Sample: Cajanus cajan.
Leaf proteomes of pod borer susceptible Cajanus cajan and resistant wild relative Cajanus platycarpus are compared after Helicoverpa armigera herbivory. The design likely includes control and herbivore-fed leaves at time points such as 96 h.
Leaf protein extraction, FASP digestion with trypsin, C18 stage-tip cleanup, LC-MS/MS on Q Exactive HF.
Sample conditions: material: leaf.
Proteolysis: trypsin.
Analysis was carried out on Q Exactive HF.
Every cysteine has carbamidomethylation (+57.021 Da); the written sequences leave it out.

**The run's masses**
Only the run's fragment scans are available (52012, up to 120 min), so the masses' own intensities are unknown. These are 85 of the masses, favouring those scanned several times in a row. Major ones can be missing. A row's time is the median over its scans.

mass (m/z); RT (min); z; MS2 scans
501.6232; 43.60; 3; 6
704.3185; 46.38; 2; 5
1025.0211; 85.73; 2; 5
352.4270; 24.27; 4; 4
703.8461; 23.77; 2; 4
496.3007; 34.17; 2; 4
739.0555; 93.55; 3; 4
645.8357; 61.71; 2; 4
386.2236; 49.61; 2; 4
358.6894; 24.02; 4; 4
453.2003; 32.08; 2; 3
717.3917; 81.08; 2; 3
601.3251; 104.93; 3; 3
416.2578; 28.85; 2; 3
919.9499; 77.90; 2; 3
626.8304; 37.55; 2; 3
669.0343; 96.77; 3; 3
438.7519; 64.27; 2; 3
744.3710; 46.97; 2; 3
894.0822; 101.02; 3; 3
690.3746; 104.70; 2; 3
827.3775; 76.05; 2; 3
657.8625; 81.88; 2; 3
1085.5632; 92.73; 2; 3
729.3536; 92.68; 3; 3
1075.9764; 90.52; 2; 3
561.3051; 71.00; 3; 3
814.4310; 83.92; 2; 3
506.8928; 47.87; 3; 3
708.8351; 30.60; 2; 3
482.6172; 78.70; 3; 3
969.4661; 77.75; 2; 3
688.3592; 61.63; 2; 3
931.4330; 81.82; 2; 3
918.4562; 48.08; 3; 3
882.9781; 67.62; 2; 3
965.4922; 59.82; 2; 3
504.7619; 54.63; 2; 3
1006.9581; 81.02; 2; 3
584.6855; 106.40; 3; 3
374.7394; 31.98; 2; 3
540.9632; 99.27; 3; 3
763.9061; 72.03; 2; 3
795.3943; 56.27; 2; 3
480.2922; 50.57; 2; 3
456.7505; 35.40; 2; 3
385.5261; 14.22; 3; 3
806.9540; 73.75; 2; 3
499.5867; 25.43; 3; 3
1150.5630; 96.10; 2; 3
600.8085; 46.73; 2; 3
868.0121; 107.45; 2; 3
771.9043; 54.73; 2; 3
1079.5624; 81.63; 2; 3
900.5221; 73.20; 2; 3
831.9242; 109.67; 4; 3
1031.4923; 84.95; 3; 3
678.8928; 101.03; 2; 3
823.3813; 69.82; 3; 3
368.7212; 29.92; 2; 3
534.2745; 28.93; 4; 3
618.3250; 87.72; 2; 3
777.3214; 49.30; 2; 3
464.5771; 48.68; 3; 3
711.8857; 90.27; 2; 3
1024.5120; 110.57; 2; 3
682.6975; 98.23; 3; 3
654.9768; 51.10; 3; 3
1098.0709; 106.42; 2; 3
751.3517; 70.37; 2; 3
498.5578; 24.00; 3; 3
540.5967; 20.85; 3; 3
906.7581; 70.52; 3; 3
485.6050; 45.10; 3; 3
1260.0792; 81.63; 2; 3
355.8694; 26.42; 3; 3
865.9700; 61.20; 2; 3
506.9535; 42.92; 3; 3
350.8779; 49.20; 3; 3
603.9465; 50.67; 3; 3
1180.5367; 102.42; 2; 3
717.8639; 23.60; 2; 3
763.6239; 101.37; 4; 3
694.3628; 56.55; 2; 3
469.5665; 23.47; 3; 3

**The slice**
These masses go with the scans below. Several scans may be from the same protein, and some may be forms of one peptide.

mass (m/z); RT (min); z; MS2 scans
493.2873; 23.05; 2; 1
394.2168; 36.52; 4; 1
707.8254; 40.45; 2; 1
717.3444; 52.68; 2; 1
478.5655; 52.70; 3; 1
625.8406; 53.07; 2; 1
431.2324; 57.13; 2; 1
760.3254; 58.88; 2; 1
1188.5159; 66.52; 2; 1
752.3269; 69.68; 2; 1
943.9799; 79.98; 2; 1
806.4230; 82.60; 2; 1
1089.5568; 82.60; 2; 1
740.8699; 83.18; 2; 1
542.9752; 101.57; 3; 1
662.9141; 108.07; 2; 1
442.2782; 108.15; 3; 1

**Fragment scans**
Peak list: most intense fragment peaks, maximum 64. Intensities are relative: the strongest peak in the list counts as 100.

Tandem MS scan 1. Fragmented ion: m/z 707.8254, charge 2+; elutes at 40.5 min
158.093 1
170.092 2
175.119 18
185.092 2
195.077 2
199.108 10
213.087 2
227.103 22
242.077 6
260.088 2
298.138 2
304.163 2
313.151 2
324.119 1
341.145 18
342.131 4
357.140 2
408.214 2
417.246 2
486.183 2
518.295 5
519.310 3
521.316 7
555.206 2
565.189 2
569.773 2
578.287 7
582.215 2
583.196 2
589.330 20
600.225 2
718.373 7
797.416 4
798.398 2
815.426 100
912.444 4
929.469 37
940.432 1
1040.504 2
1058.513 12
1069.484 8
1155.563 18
Proposed peptide: GSDPENPEATLER (99%)
Ions assigned:
158.093 1 y1-NH3+
170.092 2 ?
175.119 18 y1+
185.092 2 int DP-CO
195.077 2 ?
199.108 10 int PE-CO
213.087 2 int DP
227.103 22 int PE
242.077 6 b3-H2O+
260.088 2 b3+
298.138 2 int PEA
304.163 2 y2+
313.151 2 ?
324.119 1 int DPE-H2O
341.145 18 int PEN
342.131 4 int DPE
357.140 2 b4+
408.214 2 y7++
417.246 2 y3+
486.183 2 b5+
518.295 5 y4+
519.310 3 ?
521.316 7 ?
555.206 2 ?
565.189 2 ?
569.773 2 y10-NH3++
578.287 7 y10++
582.215 2 b6-H2O+
583.196 2 b6-NH3+
589.330 20 y5+
600.225 2 b6+
718.373 7 y6+
797.416 4 y7-H2O+
798.398 2 y7-NH3+
815.426 100 y7+
912.444 4 y8-NH3+
929.469 37 y8+
940.432 1 ?
1040.504 2 y9-H2O+
1058.513 12 y9+
1069.484 8 ?
1155.563 18 y10+

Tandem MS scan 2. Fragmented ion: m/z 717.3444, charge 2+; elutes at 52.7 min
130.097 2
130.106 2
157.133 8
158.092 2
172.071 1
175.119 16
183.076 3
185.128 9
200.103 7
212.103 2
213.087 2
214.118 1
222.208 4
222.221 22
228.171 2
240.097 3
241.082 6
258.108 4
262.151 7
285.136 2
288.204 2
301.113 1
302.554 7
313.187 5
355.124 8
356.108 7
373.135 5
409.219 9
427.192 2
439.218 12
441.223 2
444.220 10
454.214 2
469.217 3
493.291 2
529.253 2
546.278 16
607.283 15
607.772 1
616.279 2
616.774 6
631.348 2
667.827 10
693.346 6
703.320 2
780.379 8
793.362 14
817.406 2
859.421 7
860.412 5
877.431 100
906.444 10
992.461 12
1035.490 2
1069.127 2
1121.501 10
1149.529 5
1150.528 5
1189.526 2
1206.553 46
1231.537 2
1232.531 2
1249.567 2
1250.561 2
Proposed peptide: LAQEDPSFHFSR (99%)
Ions assigned:
130.097 2 ?
130.106 2 ?
157.133 8 a2+
158.092 2 y1-NH3+
172.071 1 ?
175.119 16 y1+
183.076 3 ?
185.128 9 b2+
200.103 7 int AQ
212.103 2 ?
213.087 2 int DP
214.118 1 ?
222.208 4 ?
222.221 22 ?
228.171 2 ?
240.097 3 int QE-H2O
241.082 6 ?
258.108 4 int QE
262.151 7 y2+
285.136 2 int FH
288.204 2 ?
301.113 1 ?
302.554 7 ?
313.187 5 b3+
355.124 8 int QED-H2O
356.108 7 ?
373.135 5 int QED
409.219 9 y3+
427.192 2 ?
439.218 12 y7++
441.223 2 ?
444.220 10 ?
454.214 2 ?
469.217 3 int PSFH
493.291 2 ?
529.253 2 y4-NH3+
546.278 16 y4+
607.283 15 ?
607.772 1 ?
616.279 2 y10-H2O++
616.774 6 y10-NH3++
631.348 2 ?
667.827 10 ?
693.346 6 y5+
703.320 2 int PSFHFS
780.379 8 y6+
793.362 14 ?
817.406 2 ?
859.421 7 y7-H2O+
860.412 5 y7-NH3+
877.431 100 y7+
906.444 10 ?
992.461 12 y8+
1035.490 2 ?
1069.127 2 ?
1121.501 10 y9+
1149.529 5 ?
1150.528 5 ?
1189.526 2 ?
1206.553 46 ?
1231.537 2 ?
1232.531 2 y10-NH3+
1249.567 2 y10+
1250.561 2 y10+ 13C

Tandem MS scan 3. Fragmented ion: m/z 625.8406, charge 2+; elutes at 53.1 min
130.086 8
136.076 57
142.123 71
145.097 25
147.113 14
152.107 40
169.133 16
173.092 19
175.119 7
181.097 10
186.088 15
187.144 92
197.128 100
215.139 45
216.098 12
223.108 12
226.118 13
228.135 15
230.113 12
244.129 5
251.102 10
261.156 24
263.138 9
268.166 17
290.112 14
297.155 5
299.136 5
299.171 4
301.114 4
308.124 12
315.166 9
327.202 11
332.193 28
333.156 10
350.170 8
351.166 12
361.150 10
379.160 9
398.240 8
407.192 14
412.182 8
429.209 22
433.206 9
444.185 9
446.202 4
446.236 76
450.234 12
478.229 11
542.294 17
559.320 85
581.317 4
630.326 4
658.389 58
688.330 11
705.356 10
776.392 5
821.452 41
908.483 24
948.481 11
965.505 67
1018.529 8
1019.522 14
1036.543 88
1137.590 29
Proposed peptide: LTAGSYVLNANK (99%)
Ions assigned:
130.086 8 y1-NH3+
136.076 57 imm. Y
142.123 71 ?
145.097 25 int TA-CO
147.113 14 y1+
152.107 40 ?
169.133 16 ?
173.092 19 int TA
175.119 7 ?
181.097 10 ?
186.088 15 int NA
187.144 92 a2+
197.128 100 b2-H2O+
215.139 45 b2+
216.098 12 int AGS
223.108 12 int SY-CO
226.118 13 ?
228.135 15 int LN
230.113 12 int TAG
244.129 5 y2-NH3+
251.102 10 int SY
261.156 24 y2+
263.138 9 int YV
268.166 17 b3-H2O+
290.112 14 int GSY-H2O
297.155 5 ?
299.136 5 ?
299.171 4 int LNA
301.114 4 ?
308.124 12 int GSY
315.166 9 y3-NH3+
327.202 11 int VLN
332.193 28 y3+
333.156 10 ?
350.170 8 int SYV
351.166 12 ?
361.150 10 ?
379.160 9 int AGSY
398.240 8 int VLNA
407.192 14 int GSYV
412.182 8 ?
429.209 22 y4-NH3+
433.206 9 ?
444.185 9 ?
446.202 4 ?
446.236 76 y4+
450.234 12 ?
478.229 11 ?
542.294 17 y5-NH3+
559.320 85 y5+
581.317 4 ?
630.326 4 ?
658.389 58 y6+
688.330 11 ?
705.356 10 ?
776.392 5 ?
821.452 41 y7+
908.483 24 y8+
948.481 11 y9-NH3+
965.505 67 y9+
1018.529 8 y10-H2O+
1019.522 14 y10-NH3+
1036.543 88 y10+
1137.590 29 y11+

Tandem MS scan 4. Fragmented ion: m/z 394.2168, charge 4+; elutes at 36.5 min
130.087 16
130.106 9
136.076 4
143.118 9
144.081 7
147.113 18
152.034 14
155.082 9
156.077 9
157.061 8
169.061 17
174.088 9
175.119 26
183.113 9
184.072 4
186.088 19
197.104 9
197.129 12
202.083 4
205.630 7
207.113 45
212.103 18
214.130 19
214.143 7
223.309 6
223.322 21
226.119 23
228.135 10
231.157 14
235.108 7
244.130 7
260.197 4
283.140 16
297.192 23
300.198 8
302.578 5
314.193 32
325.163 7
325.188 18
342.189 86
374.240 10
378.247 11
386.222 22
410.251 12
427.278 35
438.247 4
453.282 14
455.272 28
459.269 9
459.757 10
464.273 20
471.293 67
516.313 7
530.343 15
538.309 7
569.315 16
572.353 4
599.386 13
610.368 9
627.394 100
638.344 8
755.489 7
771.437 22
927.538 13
Proposed peptide: RGQINSFGDKPGGLK (99%)
Ions assigned:
130.087 16 y1-NH3+
130.106 9 ?
136.076 4 ?
143.118 9 ?
144.081 7 ?
147.113 18 y1+
152.034 14 ?
155.082 9 ?
156.077 9 ?
157.061 8 ?
169.061 17 ?
174.088 9 ?
175.119 26 ?
183.113 9 ?
184.072 4 ?
186.088 19 ?
197.104 9 b2-NH3+
197.129 12 ?
202.083 4 ?
205.630 7 ?
207.113 45 ?
212.103 18 int PGG
214.130 19 b2+
214.143 7 ?
223.309 6 ?
223.322 21 ?
226.119 23 ?
228.135 10 int GGL
231.157 14 ?
235.108 7 ?
244.130 7 ?
260.197 4 y2+
283.140 16 ?
297.192 23 ?
300.198 8 y6++
302.578 5 ?
314.193 32 a3+
325.163 7 b3-NH3+
325.188 18 int PGGL
342.189 86 b3+
374.240 10 y4+
378.247 11 ?
386.222 22 y8++
410.251 12 ?
427.278 35 a4+
438.247 4 b4-NH3+
453.282 14 ?
455.272 28 b4+
459.269 9 ?
459.757 10 y9++
464.273 20 ?
471.293 67 y5+
516.313 7 ?
530.343 15 ?
538.309 7 ?
569.315 16 b5+
572.353 4 ?
599.386 13 y6+
610.368 9 ?
627.394 100 ?
638.344 8 ?
755.489 7 ?
771.437 22 y8+
927.538 13 ?

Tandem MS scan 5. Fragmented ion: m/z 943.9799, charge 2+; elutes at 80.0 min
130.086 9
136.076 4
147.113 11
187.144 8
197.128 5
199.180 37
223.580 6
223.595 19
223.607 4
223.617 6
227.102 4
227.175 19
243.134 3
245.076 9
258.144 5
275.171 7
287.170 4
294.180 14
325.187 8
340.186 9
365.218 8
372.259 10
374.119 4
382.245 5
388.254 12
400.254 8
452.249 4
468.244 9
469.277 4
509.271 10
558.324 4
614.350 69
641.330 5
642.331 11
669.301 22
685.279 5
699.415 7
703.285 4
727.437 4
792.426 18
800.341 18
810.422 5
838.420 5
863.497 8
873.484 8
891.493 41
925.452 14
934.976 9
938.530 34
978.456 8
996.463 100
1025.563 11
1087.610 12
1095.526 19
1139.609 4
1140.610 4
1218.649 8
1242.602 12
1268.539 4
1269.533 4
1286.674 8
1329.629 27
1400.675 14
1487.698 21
Proposed peptide: KGTISASFVPVMCGSAFK (99%)
Ions assigned:
130.086 9 y1-NH3+
136.076 4 ?
147.113 11 y1+
187.144 8 ?
197.128 5 int VP
199.180 37 ?
223.580 6 ?
223.595 19 ?
223.607 4 ?
223.617 6 ?
227.102 4 ?
227.175 19 ?
243.134 3 ?
245.076 9 ?
258.144 5 ?
275.171 7 ?
287.170 4 b3+
294.180 14 y2+
325.187 8 ?
340.186 9 ?
365.218 8 y3+
372.259 10 a4+
374.119 4 ?
382.245 5 b4-H2O+
388.254 12 ?
400.254 8 b4+
452.249 4 y4+
468.244 9 ?
469.277 4 b5-H2O+
509.271 10 y5+
558.324 4 b6+
614.350 69 ?
641.330 5 ?
642.331 11 ?
669.301 22 y6+
685.279 5 ?
699.415 7 ?
703.285 4 ?
727.437 4 ?
792.426 18 b8+
800.341 18 y7+
810.422 5 ?
838.420 5 ?
863.497 8 a9+
873.484 8 b9-H2O+
891.493 41 b9+
925.452 14 ?
934.976 9 precursor-H2O++
938.530 34 ?
978.456 8 y9-H2O+
996.463 100 y9+
1025.563 11 ?
1087.610 12 b11+
1095.526 19 y10+
1139.609 4 ?
1140.610 4 ?
1218.649 8 b12+
1242.602 12 y11+
1268.539 4 ?
1269.533 4 ?
1286.674 8 ?
1329.629 27 y12+
1400.675 14 y13+
1487.698 21 y14+

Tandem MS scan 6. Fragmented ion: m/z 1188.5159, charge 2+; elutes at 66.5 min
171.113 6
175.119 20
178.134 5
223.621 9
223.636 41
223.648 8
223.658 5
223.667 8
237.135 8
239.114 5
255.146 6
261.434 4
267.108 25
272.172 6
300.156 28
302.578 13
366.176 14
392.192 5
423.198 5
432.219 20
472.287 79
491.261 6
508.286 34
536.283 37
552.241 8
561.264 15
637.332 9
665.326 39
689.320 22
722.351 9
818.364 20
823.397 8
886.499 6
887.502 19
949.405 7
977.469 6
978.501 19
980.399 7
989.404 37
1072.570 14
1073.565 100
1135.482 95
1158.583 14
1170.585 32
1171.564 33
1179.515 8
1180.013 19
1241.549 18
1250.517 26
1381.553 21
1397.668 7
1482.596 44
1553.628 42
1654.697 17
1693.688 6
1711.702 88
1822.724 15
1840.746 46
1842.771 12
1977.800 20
Proposed peptide: IGEVHEGTATMDWMEQEQER (99%)
Ions assigned:
171.113 6 b2+
175.119 20 y1+
178.134 5 ?
223.621 9 ?
223.636 41 ?
223.648 8 ?
223.658 5 ?
223.667 8 ?
237.135 8 int VH
239.114 5 int HE-CO
255.146 6 ?
261.434 4 ?
267.108 25 int HE
272.172 6 ?
300.156 28 b3+
302.578 13 ?
366.176 14 int EVH
392.192 5 ?
423.198 5 int GEVH
432.219 20 y3+
472.287 79 ?
491.261 6 ?
508.286 34 a5+
536.283 37 b5+
552.241 8 ?
561.264 15 y4+
637.332 9 a6+
665.326 39 b6+
689.320 22 y5+
722.351 9 b7+
818.364 20 y6+
823.397 8 b8+
886.499 6 ?
887.502 19 ?
949.405 7 y7+
977.469 6 b10-H2O+
978.501 19 ?
980.399 7 y16-H2O++
989.404 37 y16++
1072.570 14 ?
1073.565 100 ?
1135.482 95 y8+
1158.583 14 ?
1170.585 32 ?
1171.564 33 ?
1179.515 8 precursor-H2O++
1180.013 19 precursor-NH3++
1241.549 18 b12+
1250.517 26 y9+
1381.553 21 y10+
1397.668 7 ?
1482.596 44 y11+
1553.628 42 y12+
1654.697 17 y13+
1693.688 6 y14-H2O+
1711.702 88 y14+
1822.724 15 y15-H2O+
1840.746 46 y15+
1842.771 12 ?
1977.800 20 y16+

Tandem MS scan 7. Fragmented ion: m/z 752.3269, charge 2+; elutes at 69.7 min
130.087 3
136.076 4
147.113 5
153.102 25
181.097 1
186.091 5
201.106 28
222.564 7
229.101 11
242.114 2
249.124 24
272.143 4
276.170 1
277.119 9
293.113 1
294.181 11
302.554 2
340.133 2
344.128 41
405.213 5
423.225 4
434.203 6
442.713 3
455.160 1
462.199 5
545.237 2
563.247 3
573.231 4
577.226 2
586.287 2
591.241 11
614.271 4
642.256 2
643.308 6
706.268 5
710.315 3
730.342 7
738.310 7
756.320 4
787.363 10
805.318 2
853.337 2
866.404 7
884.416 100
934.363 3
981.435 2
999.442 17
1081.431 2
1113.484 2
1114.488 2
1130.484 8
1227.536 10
Proposed peptide: FEPMDPGSGYEFK (99%)
Ions assigned:
130.087 3 y1-NH3+
136.076 4 imm. Y
147.113 5 y1+
153.102 25 ?
181.097 1 ?
186.091 5 ?
201.106 28 int PM-CO
222.564 7 ?
229.101 11 int PM
242.114 2 int PGS
249.124 24 a2+
272.143 4 ?
276.170 1 y2-H2O+
277.119 9 b2+
293.113 1 int YE
294.181 11 y2+
302.554 2 ?
340.133 2 ?
344.128 41 int PMD
405.213 5 y3-H2O+
423.225 4 y3+
434.203 6 ?
442.713 3 y8++
455.160 1 ?
462.199 5 int PGSGY
545.237 2 ?
563.247 3 ?
573.231 4 ?
577.226 2 ?
586.287 2 y4+
591.241 11 int PGSGYE
614.271 4 y11++
642.256 2 ?
643.308 6 y5+
706.268 5 ?
710.315 3 ?
730.342 7 y6+
738.310 7 ?
756.320 4 ?
787.363 10 y7+
805.318 2 ?
853.337 2 ?
866.404 7 y8-H2O+
884.416 100 y8+
934.363 3 ?
981.435 2 y9-H2O+
999.442 17 y9+
1081.431 2 b10+
1113.484 2 ?
1114.488 2 ?
1130.484 8 y10+
1227.536 10 y11+

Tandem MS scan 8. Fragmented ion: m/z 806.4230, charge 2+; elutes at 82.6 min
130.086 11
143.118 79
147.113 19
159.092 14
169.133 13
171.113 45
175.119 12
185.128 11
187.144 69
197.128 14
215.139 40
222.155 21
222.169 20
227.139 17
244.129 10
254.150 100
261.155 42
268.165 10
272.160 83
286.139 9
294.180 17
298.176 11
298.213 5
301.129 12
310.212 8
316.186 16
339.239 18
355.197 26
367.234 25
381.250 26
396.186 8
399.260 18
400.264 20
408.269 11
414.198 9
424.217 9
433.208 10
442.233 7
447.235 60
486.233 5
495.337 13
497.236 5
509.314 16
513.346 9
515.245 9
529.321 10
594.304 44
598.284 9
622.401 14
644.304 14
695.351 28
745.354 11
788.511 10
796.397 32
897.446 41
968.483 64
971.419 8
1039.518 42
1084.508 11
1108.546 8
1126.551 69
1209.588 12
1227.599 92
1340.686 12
Proposed peptide: GITITSAATTTFWNK (99%)
Ions assigned:
130.086 11 y1-NH3+
143.118 79 a2+
147.113 19 y1+
159.092 14 imm. W
169.133 13 ?
171.113 45 b2+
175.119 12 ?
185.128 11 ?
187.144 69 int IT-CO
197.128 14 int IT-H2O
215.139 40 int IT
222.155 21 ?
222.169 20 ?
227.139 17 ?
244.129 10 y2-NH3+
254.150 100 b3-H2O+
261.155 42 y2+
268.165 10 ?
272.160 83 b3+
286.139 9 ?
294.180 17 ?
298.176 11 int TIT-H2O
298.213 5 ?
301.129 12 int WN
310.212 8 ?
316.186 16 int TIT
339.239 18 ?
355.197 26 ?
367.234 25 b4-H2O+
381.250 26 ?
396.186 8 ?
399.260 18 ?
400.264 20 ?
408.269 11 ?
414.198 9 ?
424.217 9 ?
433.208 10 ?
442.233 7 ?
447.235 60 y3+
486.233 5 ?
495.337 13 ?
497.236 5 ?
509.314 16 ?
513.346 9 ?
515.245 9 ?
529.321 10 ?
594.304 44 y4+
598.284 9 ?
622.401 14 ?
644.304 14 ?
695.351 28 y5+
745.354 11 ?
788.511 10 ?
796.397 32 y6+
897.446 41 y7+
968.483 64 y8+
971.419 8 ?
1039.518 42 y9+
1084.508 11 ?
1108.546 8 y10-H2O+
1126.551 69 y10+
1209.588 12 y11-H2O+
1227.599 92 y11+
1340.686 12 y12+

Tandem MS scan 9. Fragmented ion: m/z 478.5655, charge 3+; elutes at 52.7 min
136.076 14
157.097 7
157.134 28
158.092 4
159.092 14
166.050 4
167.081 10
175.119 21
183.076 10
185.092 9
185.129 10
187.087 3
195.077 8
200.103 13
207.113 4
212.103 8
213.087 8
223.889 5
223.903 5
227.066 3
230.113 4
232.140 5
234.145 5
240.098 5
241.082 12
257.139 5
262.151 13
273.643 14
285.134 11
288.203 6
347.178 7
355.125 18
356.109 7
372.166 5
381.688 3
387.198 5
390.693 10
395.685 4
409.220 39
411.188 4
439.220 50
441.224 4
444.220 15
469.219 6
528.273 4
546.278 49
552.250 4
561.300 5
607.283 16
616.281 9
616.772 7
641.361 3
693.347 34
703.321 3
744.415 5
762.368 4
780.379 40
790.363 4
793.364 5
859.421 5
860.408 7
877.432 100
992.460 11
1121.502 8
The same neutral mass as scan 2, at another charge and at about the same time. Shared peaks include that scan's y3+, y4+, y5+, y6+, y7+, y7++, y8+ and y9+.
Proposed peptide: LAQEDPSFHFSR (99%)
Ions assigned:
136.076 14 ?
157.097 7 int PS-CO
157.134 28 a2+
158.092 4 y1-NH3+
159.092 14 ?
166.050 4 ?
167.081 10 int PS-H2O
175.119 21 y1+
183.076 10 ?
185.092 9 int PS
185.129 10 b2+
187.087 3 ?
195.077 8 ?
200.103 13 int AQ
207.113 4 ?
212.103 8 ?
213.087 8 int DP
223.889 5 ?
223.903 5 ?
227.066 3 ?
230.113 4 ?
232.140 5 ?
234.145 5 ?
240.098 5 ?
241.082 12 ?
257.139 5 int FH-CO
262.151 13 y2+
273.643 14 y4++
285.134 11 int FH
288.203 6 ?
347.178 7 y5++
355.125 18 ?
356.109 7 ?
372.166 5 int SFH
381.688 3 y6-H2O++
387.198 5 ?
390.693 10 y6++
395.685 4 ?
409.220 39 y3+
411.188 4 ?
439.220 50 y7++
441.224 4 ?
444.220 15 ?
469.219 6 int PSFH
528.273 4 y4-H2O+
546.278 49 y4+
552.250 4 y9-H2O++
561.300 5 ?
607.283 16 ?
616.281 9 y10-H2O++
616.772 7 y10-NH3++
641.361 3 ?
693.347 34 y5+
703.321 3 int PSFHFS
744.415 5 ?
762.368 4 y6-H2O+
780.379 40 y6+
790.363 4 ?
793.364 5 ?
859.421 5 y7-H2O+
860.408 7 y7-NH3+
877.432 100 y7+
992.460 11 y8+
1121.502 8 y9+

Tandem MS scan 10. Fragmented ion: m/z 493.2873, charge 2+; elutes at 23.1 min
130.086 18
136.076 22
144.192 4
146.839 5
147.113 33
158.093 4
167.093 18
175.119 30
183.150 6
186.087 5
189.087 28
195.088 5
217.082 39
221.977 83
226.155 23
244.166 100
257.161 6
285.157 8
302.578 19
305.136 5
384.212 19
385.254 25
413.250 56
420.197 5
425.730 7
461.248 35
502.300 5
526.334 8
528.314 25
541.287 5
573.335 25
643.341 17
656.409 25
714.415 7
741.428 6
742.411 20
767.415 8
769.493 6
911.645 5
Proposed peptide: SEIKGGAVPK (99%)
Ions assigned:
130.086 18 y1-NH3+
136.076 22 ?
144.192 4 ?
146.839 5 ?
147.113 33 y1+
158.093 4 ?
167.093 18 ?
175.119 30 ?
183.150 6 ?
186.087 5 int GGA
189.087 28 a2+
195.088 5 ?
217.082 39 b2+
221.977 83 ?
226.155 23 y2-H2O+
244.166 100 y2+
257.161 6 ?
285.157 8 int GGAV
302.578 19 ?
305.136 5 ?
384.212 19 ?
385.254 25 y8++
413.250 56 ?
420.197 5 ?
425.730 7 ?
461.248 35 ?
502.300 5 ?
526.334 8 ?
528.314 25 y6+
541.287 5 ?
573.335 25 ?
643.341 17 b7+
656.409 25 y7+
714.415 7 a8+
741.428 6 ?
742.411 20 b8+
767.415 8 ?
769.493 6 y8+
911.645 5 ?

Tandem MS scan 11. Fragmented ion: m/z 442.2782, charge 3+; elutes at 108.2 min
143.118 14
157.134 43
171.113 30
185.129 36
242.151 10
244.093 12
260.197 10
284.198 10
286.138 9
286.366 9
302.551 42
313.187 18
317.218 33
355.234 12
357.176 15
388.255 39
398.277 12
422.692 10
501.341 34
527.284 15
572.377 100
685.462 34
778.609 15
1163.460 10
Proposed peptide: VALAGDIIALAGLK (99%)
Ions assigned:
143.118 14 a2+
157.134 43 int AL-CO
171.113 30 b2+
185.129 36 int AL
242.151 10 int LAG
244.093 12 int AGD
260.197 10 y2+
284.198 10 b3+
286.138 9 int GDI
286.366 9 ?
302.551 42 ?
313.187 18 int ALAG
317.218 33 y3+
355.234 12 b4+
357.176 15 int LAGD
388.255 39 y4+
398.277 12 ?
422.692 10 ?
501.341 34 y5+
527.284 15 b6+
572.377 100 y6+
685.462 34 y7+
778.609 15 ?
1163.460 10 ?

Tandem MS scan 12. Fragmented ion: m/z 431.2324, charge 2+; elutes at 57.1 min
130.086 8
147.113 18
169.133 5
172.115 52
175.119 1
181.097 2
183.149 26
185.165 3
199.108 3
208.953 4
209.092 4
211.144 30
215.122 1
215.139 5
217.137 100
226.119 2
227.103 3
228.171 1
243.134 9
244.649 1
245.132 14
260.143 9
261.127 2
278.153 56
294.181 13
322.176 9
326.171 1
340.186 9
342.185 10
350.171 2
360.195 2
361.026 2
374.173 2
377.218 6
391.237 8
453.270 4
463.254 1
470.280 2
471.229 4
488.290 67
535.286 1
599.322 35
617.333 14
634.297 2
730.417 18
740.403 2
Proposed peptide: MLEPIMK (99%)
Ions assigned:
130.086 8 y1-NH3+
147.113 18 y1+
169.133 5 ?
172.115 52 ?
175.119 1 ?
181.097 2 ?
183.149 26 int PI-CO
185.165 3 ?
199.108 3 int EP-CO
208.953 4 ?
209.092 4 int EP-H2O
211.144 30 int PI
215.122 1 ?
215.139 5 int LE-CO
217.137 100 a2+
226.119 2 ?
227.103 3 int EP
228.171 1 ?
243.134 9 int LE
244.649 1 y4++
245.132 14 b2+
260.143 9 y2-H2O+
261.127 2 y2-NH3+
278.153 56 y2+
294.181 13 ?
322.176 9 int LEP-H2O
326.171 1 ?
340.186 9 int LEP
342.185 10 int PIM
350.171 2 ?
360.195 2 ?
361.026 2 ?
374.173 2 b3+
377.218 6 ?
391.237 8 y3+
453.270 4 int LEPI
463.254 1 ?
470.280 2 y4-H2O+
471.229 4 b4+
488.290 67 y4+
535.286 1 ?
599.322 35 y5-H2O+
617.333 14 y5+
634.297 2 ?
730.417 18 y6+
740.403 2 ?

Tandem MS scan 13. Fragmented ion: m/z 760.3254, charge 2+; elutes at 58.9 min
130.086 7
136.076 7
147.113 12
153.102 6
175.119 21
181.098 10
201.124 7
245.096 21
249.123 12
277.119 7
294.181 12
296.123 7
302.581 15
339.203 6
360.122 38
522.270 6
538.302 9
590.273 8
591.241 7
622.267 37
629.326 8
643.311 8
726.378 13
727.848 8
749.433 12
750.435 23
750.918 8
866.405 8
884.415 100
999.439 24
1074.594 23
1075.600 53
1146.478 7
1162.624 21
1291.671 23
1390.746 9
Compared with scan 7, this peptide measures about 16.00 Da heavier. The peaks in common include that scan's b2+, y1+, y2+, y5+, y8+ and y9+. Moved by the same mass, divided by the ion's charge: scan 7's y10+ to 1146.478, y11++ to 622.267.
Proposed peptide: FEPM(+15.99)DPGSGYEFK (99%)
Ions assigned:
130.086 7 y1-NH3+
136.076 7 imm. Y
147.113 12 y1+
153.102 6 ?
175.119 21 ?
181.098 10 ?
201.124 7 ?
245.096 21 int PM(+15.99)
249.123 12 a2+
277.119 7 b2+
294.181 12 y2+
296.123 7 ?
302.581 15 ?
339.203 6 ?
360.122 38 int PM(+15.99)D
522.270 6 ?
538.302 9 ?
590.273 8 y11-CH4SO++
591.241 7 int PGSGYE
622.267 37 y11++
629.326 8 ?
643.311 8 y5+
726.378 13 ?
727.848 8 ?
749.433 12 ?
750.435 23 ?
750.918 8 ?
866.405 8 y8-H2O+
884.415 100 y8+
999.439 24 y9+
1074.594 23 ?
1075.600 53 ?
1146.478 7 y10+
1162.624 21 ?
1291.671 23 ?
1390.746 9 ?

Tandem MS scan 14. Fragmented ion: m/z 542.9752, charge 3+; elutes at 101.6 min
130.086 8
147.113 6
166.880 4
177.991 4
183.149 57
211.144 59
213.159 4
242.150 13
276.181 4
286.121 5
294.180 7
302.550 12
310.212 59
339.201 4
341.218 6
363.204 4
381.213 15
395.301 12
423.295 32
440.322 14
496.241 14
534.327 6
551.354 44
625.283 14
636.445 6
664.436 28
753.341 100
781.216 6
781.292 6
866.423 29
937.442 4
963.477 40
Proposed peptide: PLVIQLPIGAEDSFK (99%)
Ions assigned:
130.086 8 y1-NH3+
147.113 6 y1+
166.880 4 ?
177.991 4 ?
183.149 57 a2+
211.144 59 b2+
213.159 4 int LV
242.150 13 int IQ
276.181 4 ?
286.121 5 ?
294.180 7 y2+
302.550 12 ?
310.212 59 b3+
339.201 4 int QLP
341.218 6 int VIQ
363.204 4 y3-H2O+
381.213 15 y3+
395.301 12 a4+
423.295 32 b4+
440.322 14 ?
496.241 14 y4+
534.327 6 b5-NH3+
551.354 44 b5+
625.283 14 y5+
636.445 6 a6+
664.436 28 b6+
753.341 100 y7+
781.216 6 ?
781.292 6 ?
866.423 29 y8+
937.442 4 ?
963.477 40 y9+

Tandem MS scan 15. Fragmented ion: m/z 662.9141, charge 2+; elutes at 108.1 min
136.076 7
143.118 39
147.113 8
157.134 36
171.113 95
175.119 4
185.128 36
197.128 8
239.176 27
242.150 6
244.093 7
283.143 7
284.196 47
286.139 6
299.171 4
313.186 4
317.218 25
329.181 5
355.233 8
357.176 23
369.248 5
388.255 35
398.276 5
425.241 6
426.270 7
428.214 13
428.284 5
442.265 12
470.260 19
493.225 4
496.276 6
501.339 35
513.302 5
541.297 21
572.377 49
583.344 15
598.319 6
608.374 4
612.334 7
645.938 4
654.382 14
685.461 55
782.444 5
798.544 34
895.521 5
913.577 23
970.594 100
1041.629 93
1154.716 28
Same neutral mass as scan 11, at another charge and at about the same time. Recurring here: scan 11's b2+, b3+, b4+, y3+, y4+, y5+, y6+ and y7+.
Proposed peptide: VALAGDIIALAGLK (99%)
Ions assigned:
136.076 7 ?
143.118 39 a2+
147.113 8 y1+
157.134 36 int AL-CO
171.113 95 b2+
175.119 4 ?
185.128 36 int AL
197.128 8 ?
239.176 27 ?
242.150 6 int LAG
244.093 7 int AGD
283.143 7 ?
284.196 47 b3+
286.139 6 int GDI
299.171 4 ?
313.186 4 int ALAG
317.218 25 y3+
329.181 5 ?
355.233 8 b4+
357.176 23 int LAGD
369.248 5 int IALA
388.255 35 y4+
398.276 5 ?
425.241 6 ?
426.270 7 ?
428.214 13 ?
428.284 5 ?
442.265 12 ?
470.260 19 ?
493.225 4 ?
496.276 6 ?
501.339 35 y5+
513.302 5 ?
541.297 21 ?
572.377 49 y6+
583.344 15 ?
598.319 6 ?
608.374 4 ?
612.334 7 ?
645.938 4 ?
654.382 14 ?
685.461 55 y7+
782.444 5 ?
798.544 34 y8+
895.521 5 ?
913.577 23 y9+
970.594 100 y10+
1041.629 93 y11+
1154.716 28 y12+

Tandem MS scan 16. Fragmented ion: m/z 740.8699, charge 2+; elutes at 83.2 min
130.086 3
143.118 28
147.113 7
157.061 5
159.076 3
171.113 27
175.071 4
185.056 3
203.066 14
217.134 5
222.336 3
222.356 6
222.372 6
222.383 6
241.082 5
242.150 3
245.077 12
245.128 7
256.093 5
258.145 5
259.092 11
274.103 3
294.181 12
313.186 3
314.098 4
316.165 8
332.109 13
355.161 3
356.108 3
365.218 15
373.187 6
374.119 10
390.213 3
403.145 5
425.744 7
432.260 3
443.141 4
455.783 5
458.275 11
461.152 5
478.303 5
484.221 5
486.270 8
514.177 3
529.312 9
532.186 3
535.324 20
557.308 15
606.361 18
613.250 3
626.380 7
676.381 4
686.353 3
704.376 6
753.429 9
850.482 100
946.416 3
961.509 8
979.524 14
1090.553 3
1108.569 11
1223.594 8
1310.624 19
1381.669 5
Proposed peptide: VASDEEPFAGLAFK (99%)
Ions assigned:
130.086 3 y1-NH3+
143.118 28 a2+
147.113 7 y1+
157.061 5 ?
159.076 3 int AS
171.113 27 b2+
175.071 4 int SD-CO
185.056 3 int SD-H2O
203.066 14 int SD
217.134 5 int PF-CO
222.336 3 ?
222.356 6 ?
222.372 6 ?
222.383 6 ?
241.082 5 int EE-H2O
242.150 3 int AGL
245.077 12 int DE
245.128 7 int PF
256.093 5 int ASD-H2O
258.145 5 b3+
259.092 11 int EE
274.103 3 int ASD
294.181 12 y2+
313.186 3 int AGLA
314.098 4 int SDE-H2O
316.165 8 int PFA
332.109 13 int SDE
355.161 3 b4-H2O+
356.108 3 int DEE-H2O
365.218 15 y3+
373.187 6 int PFAG
374.119 10 int DEE
390.213 3 ?
403.145 5 int ASDE
425.744 7 y8++
432.260 3 ?
443.141 4 ?
455.783 5 ?
458.275 11 ?
461.152 5 int SDEE
478.303 5 y4+
484.221 5 ?
486.270 8 int PFAGL
514.177 3 ?
529.312 9 ?
532.186 3 ?
535.324 20 y5+
557.308 15 int PFAGLA
606.361 18 y6+
613.250 3 b6-H2O+
626.380 7 ?
676.381 4 ?
686.353 3 ?
704.376 6 ?
753.429 9 y7+
850.482 100 y8+
946.416 3 b9+
961.509 8 y9-H2O+
979.524 14 y9+
1090.553 3 y10-H2O+
1108.569 11 y10+
1223.594 8 y11+
1310.624 19 y12+
1381.669 5 y13+

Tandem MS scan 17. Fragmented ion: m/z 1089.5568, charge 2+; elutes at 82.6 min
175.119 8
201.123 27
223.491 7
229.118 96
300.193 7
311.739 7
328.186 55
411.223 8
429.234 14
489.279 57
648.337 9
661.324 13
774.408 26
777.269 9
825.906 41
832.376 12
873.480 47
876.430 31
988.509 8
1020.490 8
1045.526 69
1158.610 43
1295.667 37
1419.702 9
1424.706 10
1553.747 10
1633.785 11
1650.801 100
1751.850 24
Proposed peptide: VEVVTPEEHLGDVIGDLNSR (99%)
Ions assigned:
175.119 8 y1+
201.123 27 a2+
223.491 7 ?
229.118 96 b2+
300.193 7 a3+
311.739 7 ?
328.186 55 b3+
411.223 8 ?
429.234 14 int EVVT
489.279 57 y4+
648.337 9 y12++
661.324 13 y6+
774.408 26 y7+
777.269 9 ?
825.906 41 y15++
832.376 12 ?
873.480 47 y8+
876.430 31 y16++
988.509 8 y9+
1020.490 8 b9+
1045.526 69 y10+
1158.610 43 y11+
1295.667 37 y12+
1419.702 9 ?
1424.706 10 y13+
1553.747 10 y14+
1633.785 11 y15-NH3+
1650.801 100 y15+
1751.850 24 y16+

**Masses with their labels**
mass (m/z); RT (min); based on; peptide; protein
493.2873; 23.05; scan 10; SEIKGGAVPK; Elongation factor G, chloroplastic (A0A151SKP1)
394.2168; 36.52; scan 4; RGQINSFGDKPGGLK; Elongation factor G, chloroplastic (A0A151SKP1)
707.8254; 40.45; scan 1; GSDPENPEATLER; Elongation factor G, chloroplastic (A0A151SKP1)
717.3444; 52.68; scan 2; LAQEDPSFHFSR; Elongation factor G, chloroplastic (A0A151SKP1)
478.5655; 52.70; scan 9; LAQEDPSFHFSR; Elongation factor G, chloroplastic (A0A151SKP1)
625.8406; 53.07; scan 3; LTAGSYVLNANK; Elongation factor G, chloroplastic (A0A151SKP1)
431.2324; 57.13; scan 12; MLEPIMK; Elongation factor G, chloroplastic (A0A151SKP1)
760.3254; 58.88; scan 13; FEPM(+15.99)DPGSGYEFK; Elongation factor G, chloroplastic (A0A151SKP1)
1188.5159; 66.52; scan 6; IGEVHEGTATMDWMEQEQER; Elongation factor G, chloroplastic (A0A151SKP1)
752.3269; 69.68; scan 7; FEPMDPGSGYEFK; Elongation factor G, chloroplastic (A0A151SKP1)
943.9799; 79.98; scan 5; KGTISASFVPVMCGSAFK; Elongation factor G, chloroplastic (A0A151SKP1)
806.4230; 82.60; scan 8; GITITSAATTTFWNK; Elongation factor G, chloroplastic (A0A151SKP1)
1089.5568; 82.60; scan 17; VEVVTPEEHLGDVIGDLNSR; Elongation factor G, chloroplastic (A0A151SKP1)
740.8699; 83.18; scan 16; VASDEEPFAGLAFK; Elongation factor G, chloroplastic (A0A151SKP1)
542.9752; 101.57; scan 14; PLVIQLPIGAEDSFK; Elongation factor G, chloroplastic (A0A151SKP1)
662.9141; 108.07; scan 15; VALAGDIIALAGLK; Elongation factor G, chloroplastic (A0A151SKP1)
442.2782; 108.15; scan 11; VALAGDIIALAGLK; Elongation factor G, chloroplastic (A0A151SKP1)

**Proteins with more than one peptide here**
- Scans 1, 2, 3, 4, 5, 6, 7, 8, 9, 10, 11, 12, 13, 14, 15, 16 and 17: 14 peptides of Elongation factor G, chloroplastic (KK1_001602, A0A151SKP1). These scans cover residues 122-156, 241-255, 329-346, 372-398, 418-429, 451-464, 513-524, 596-618 and 683-724 of its 779 residues.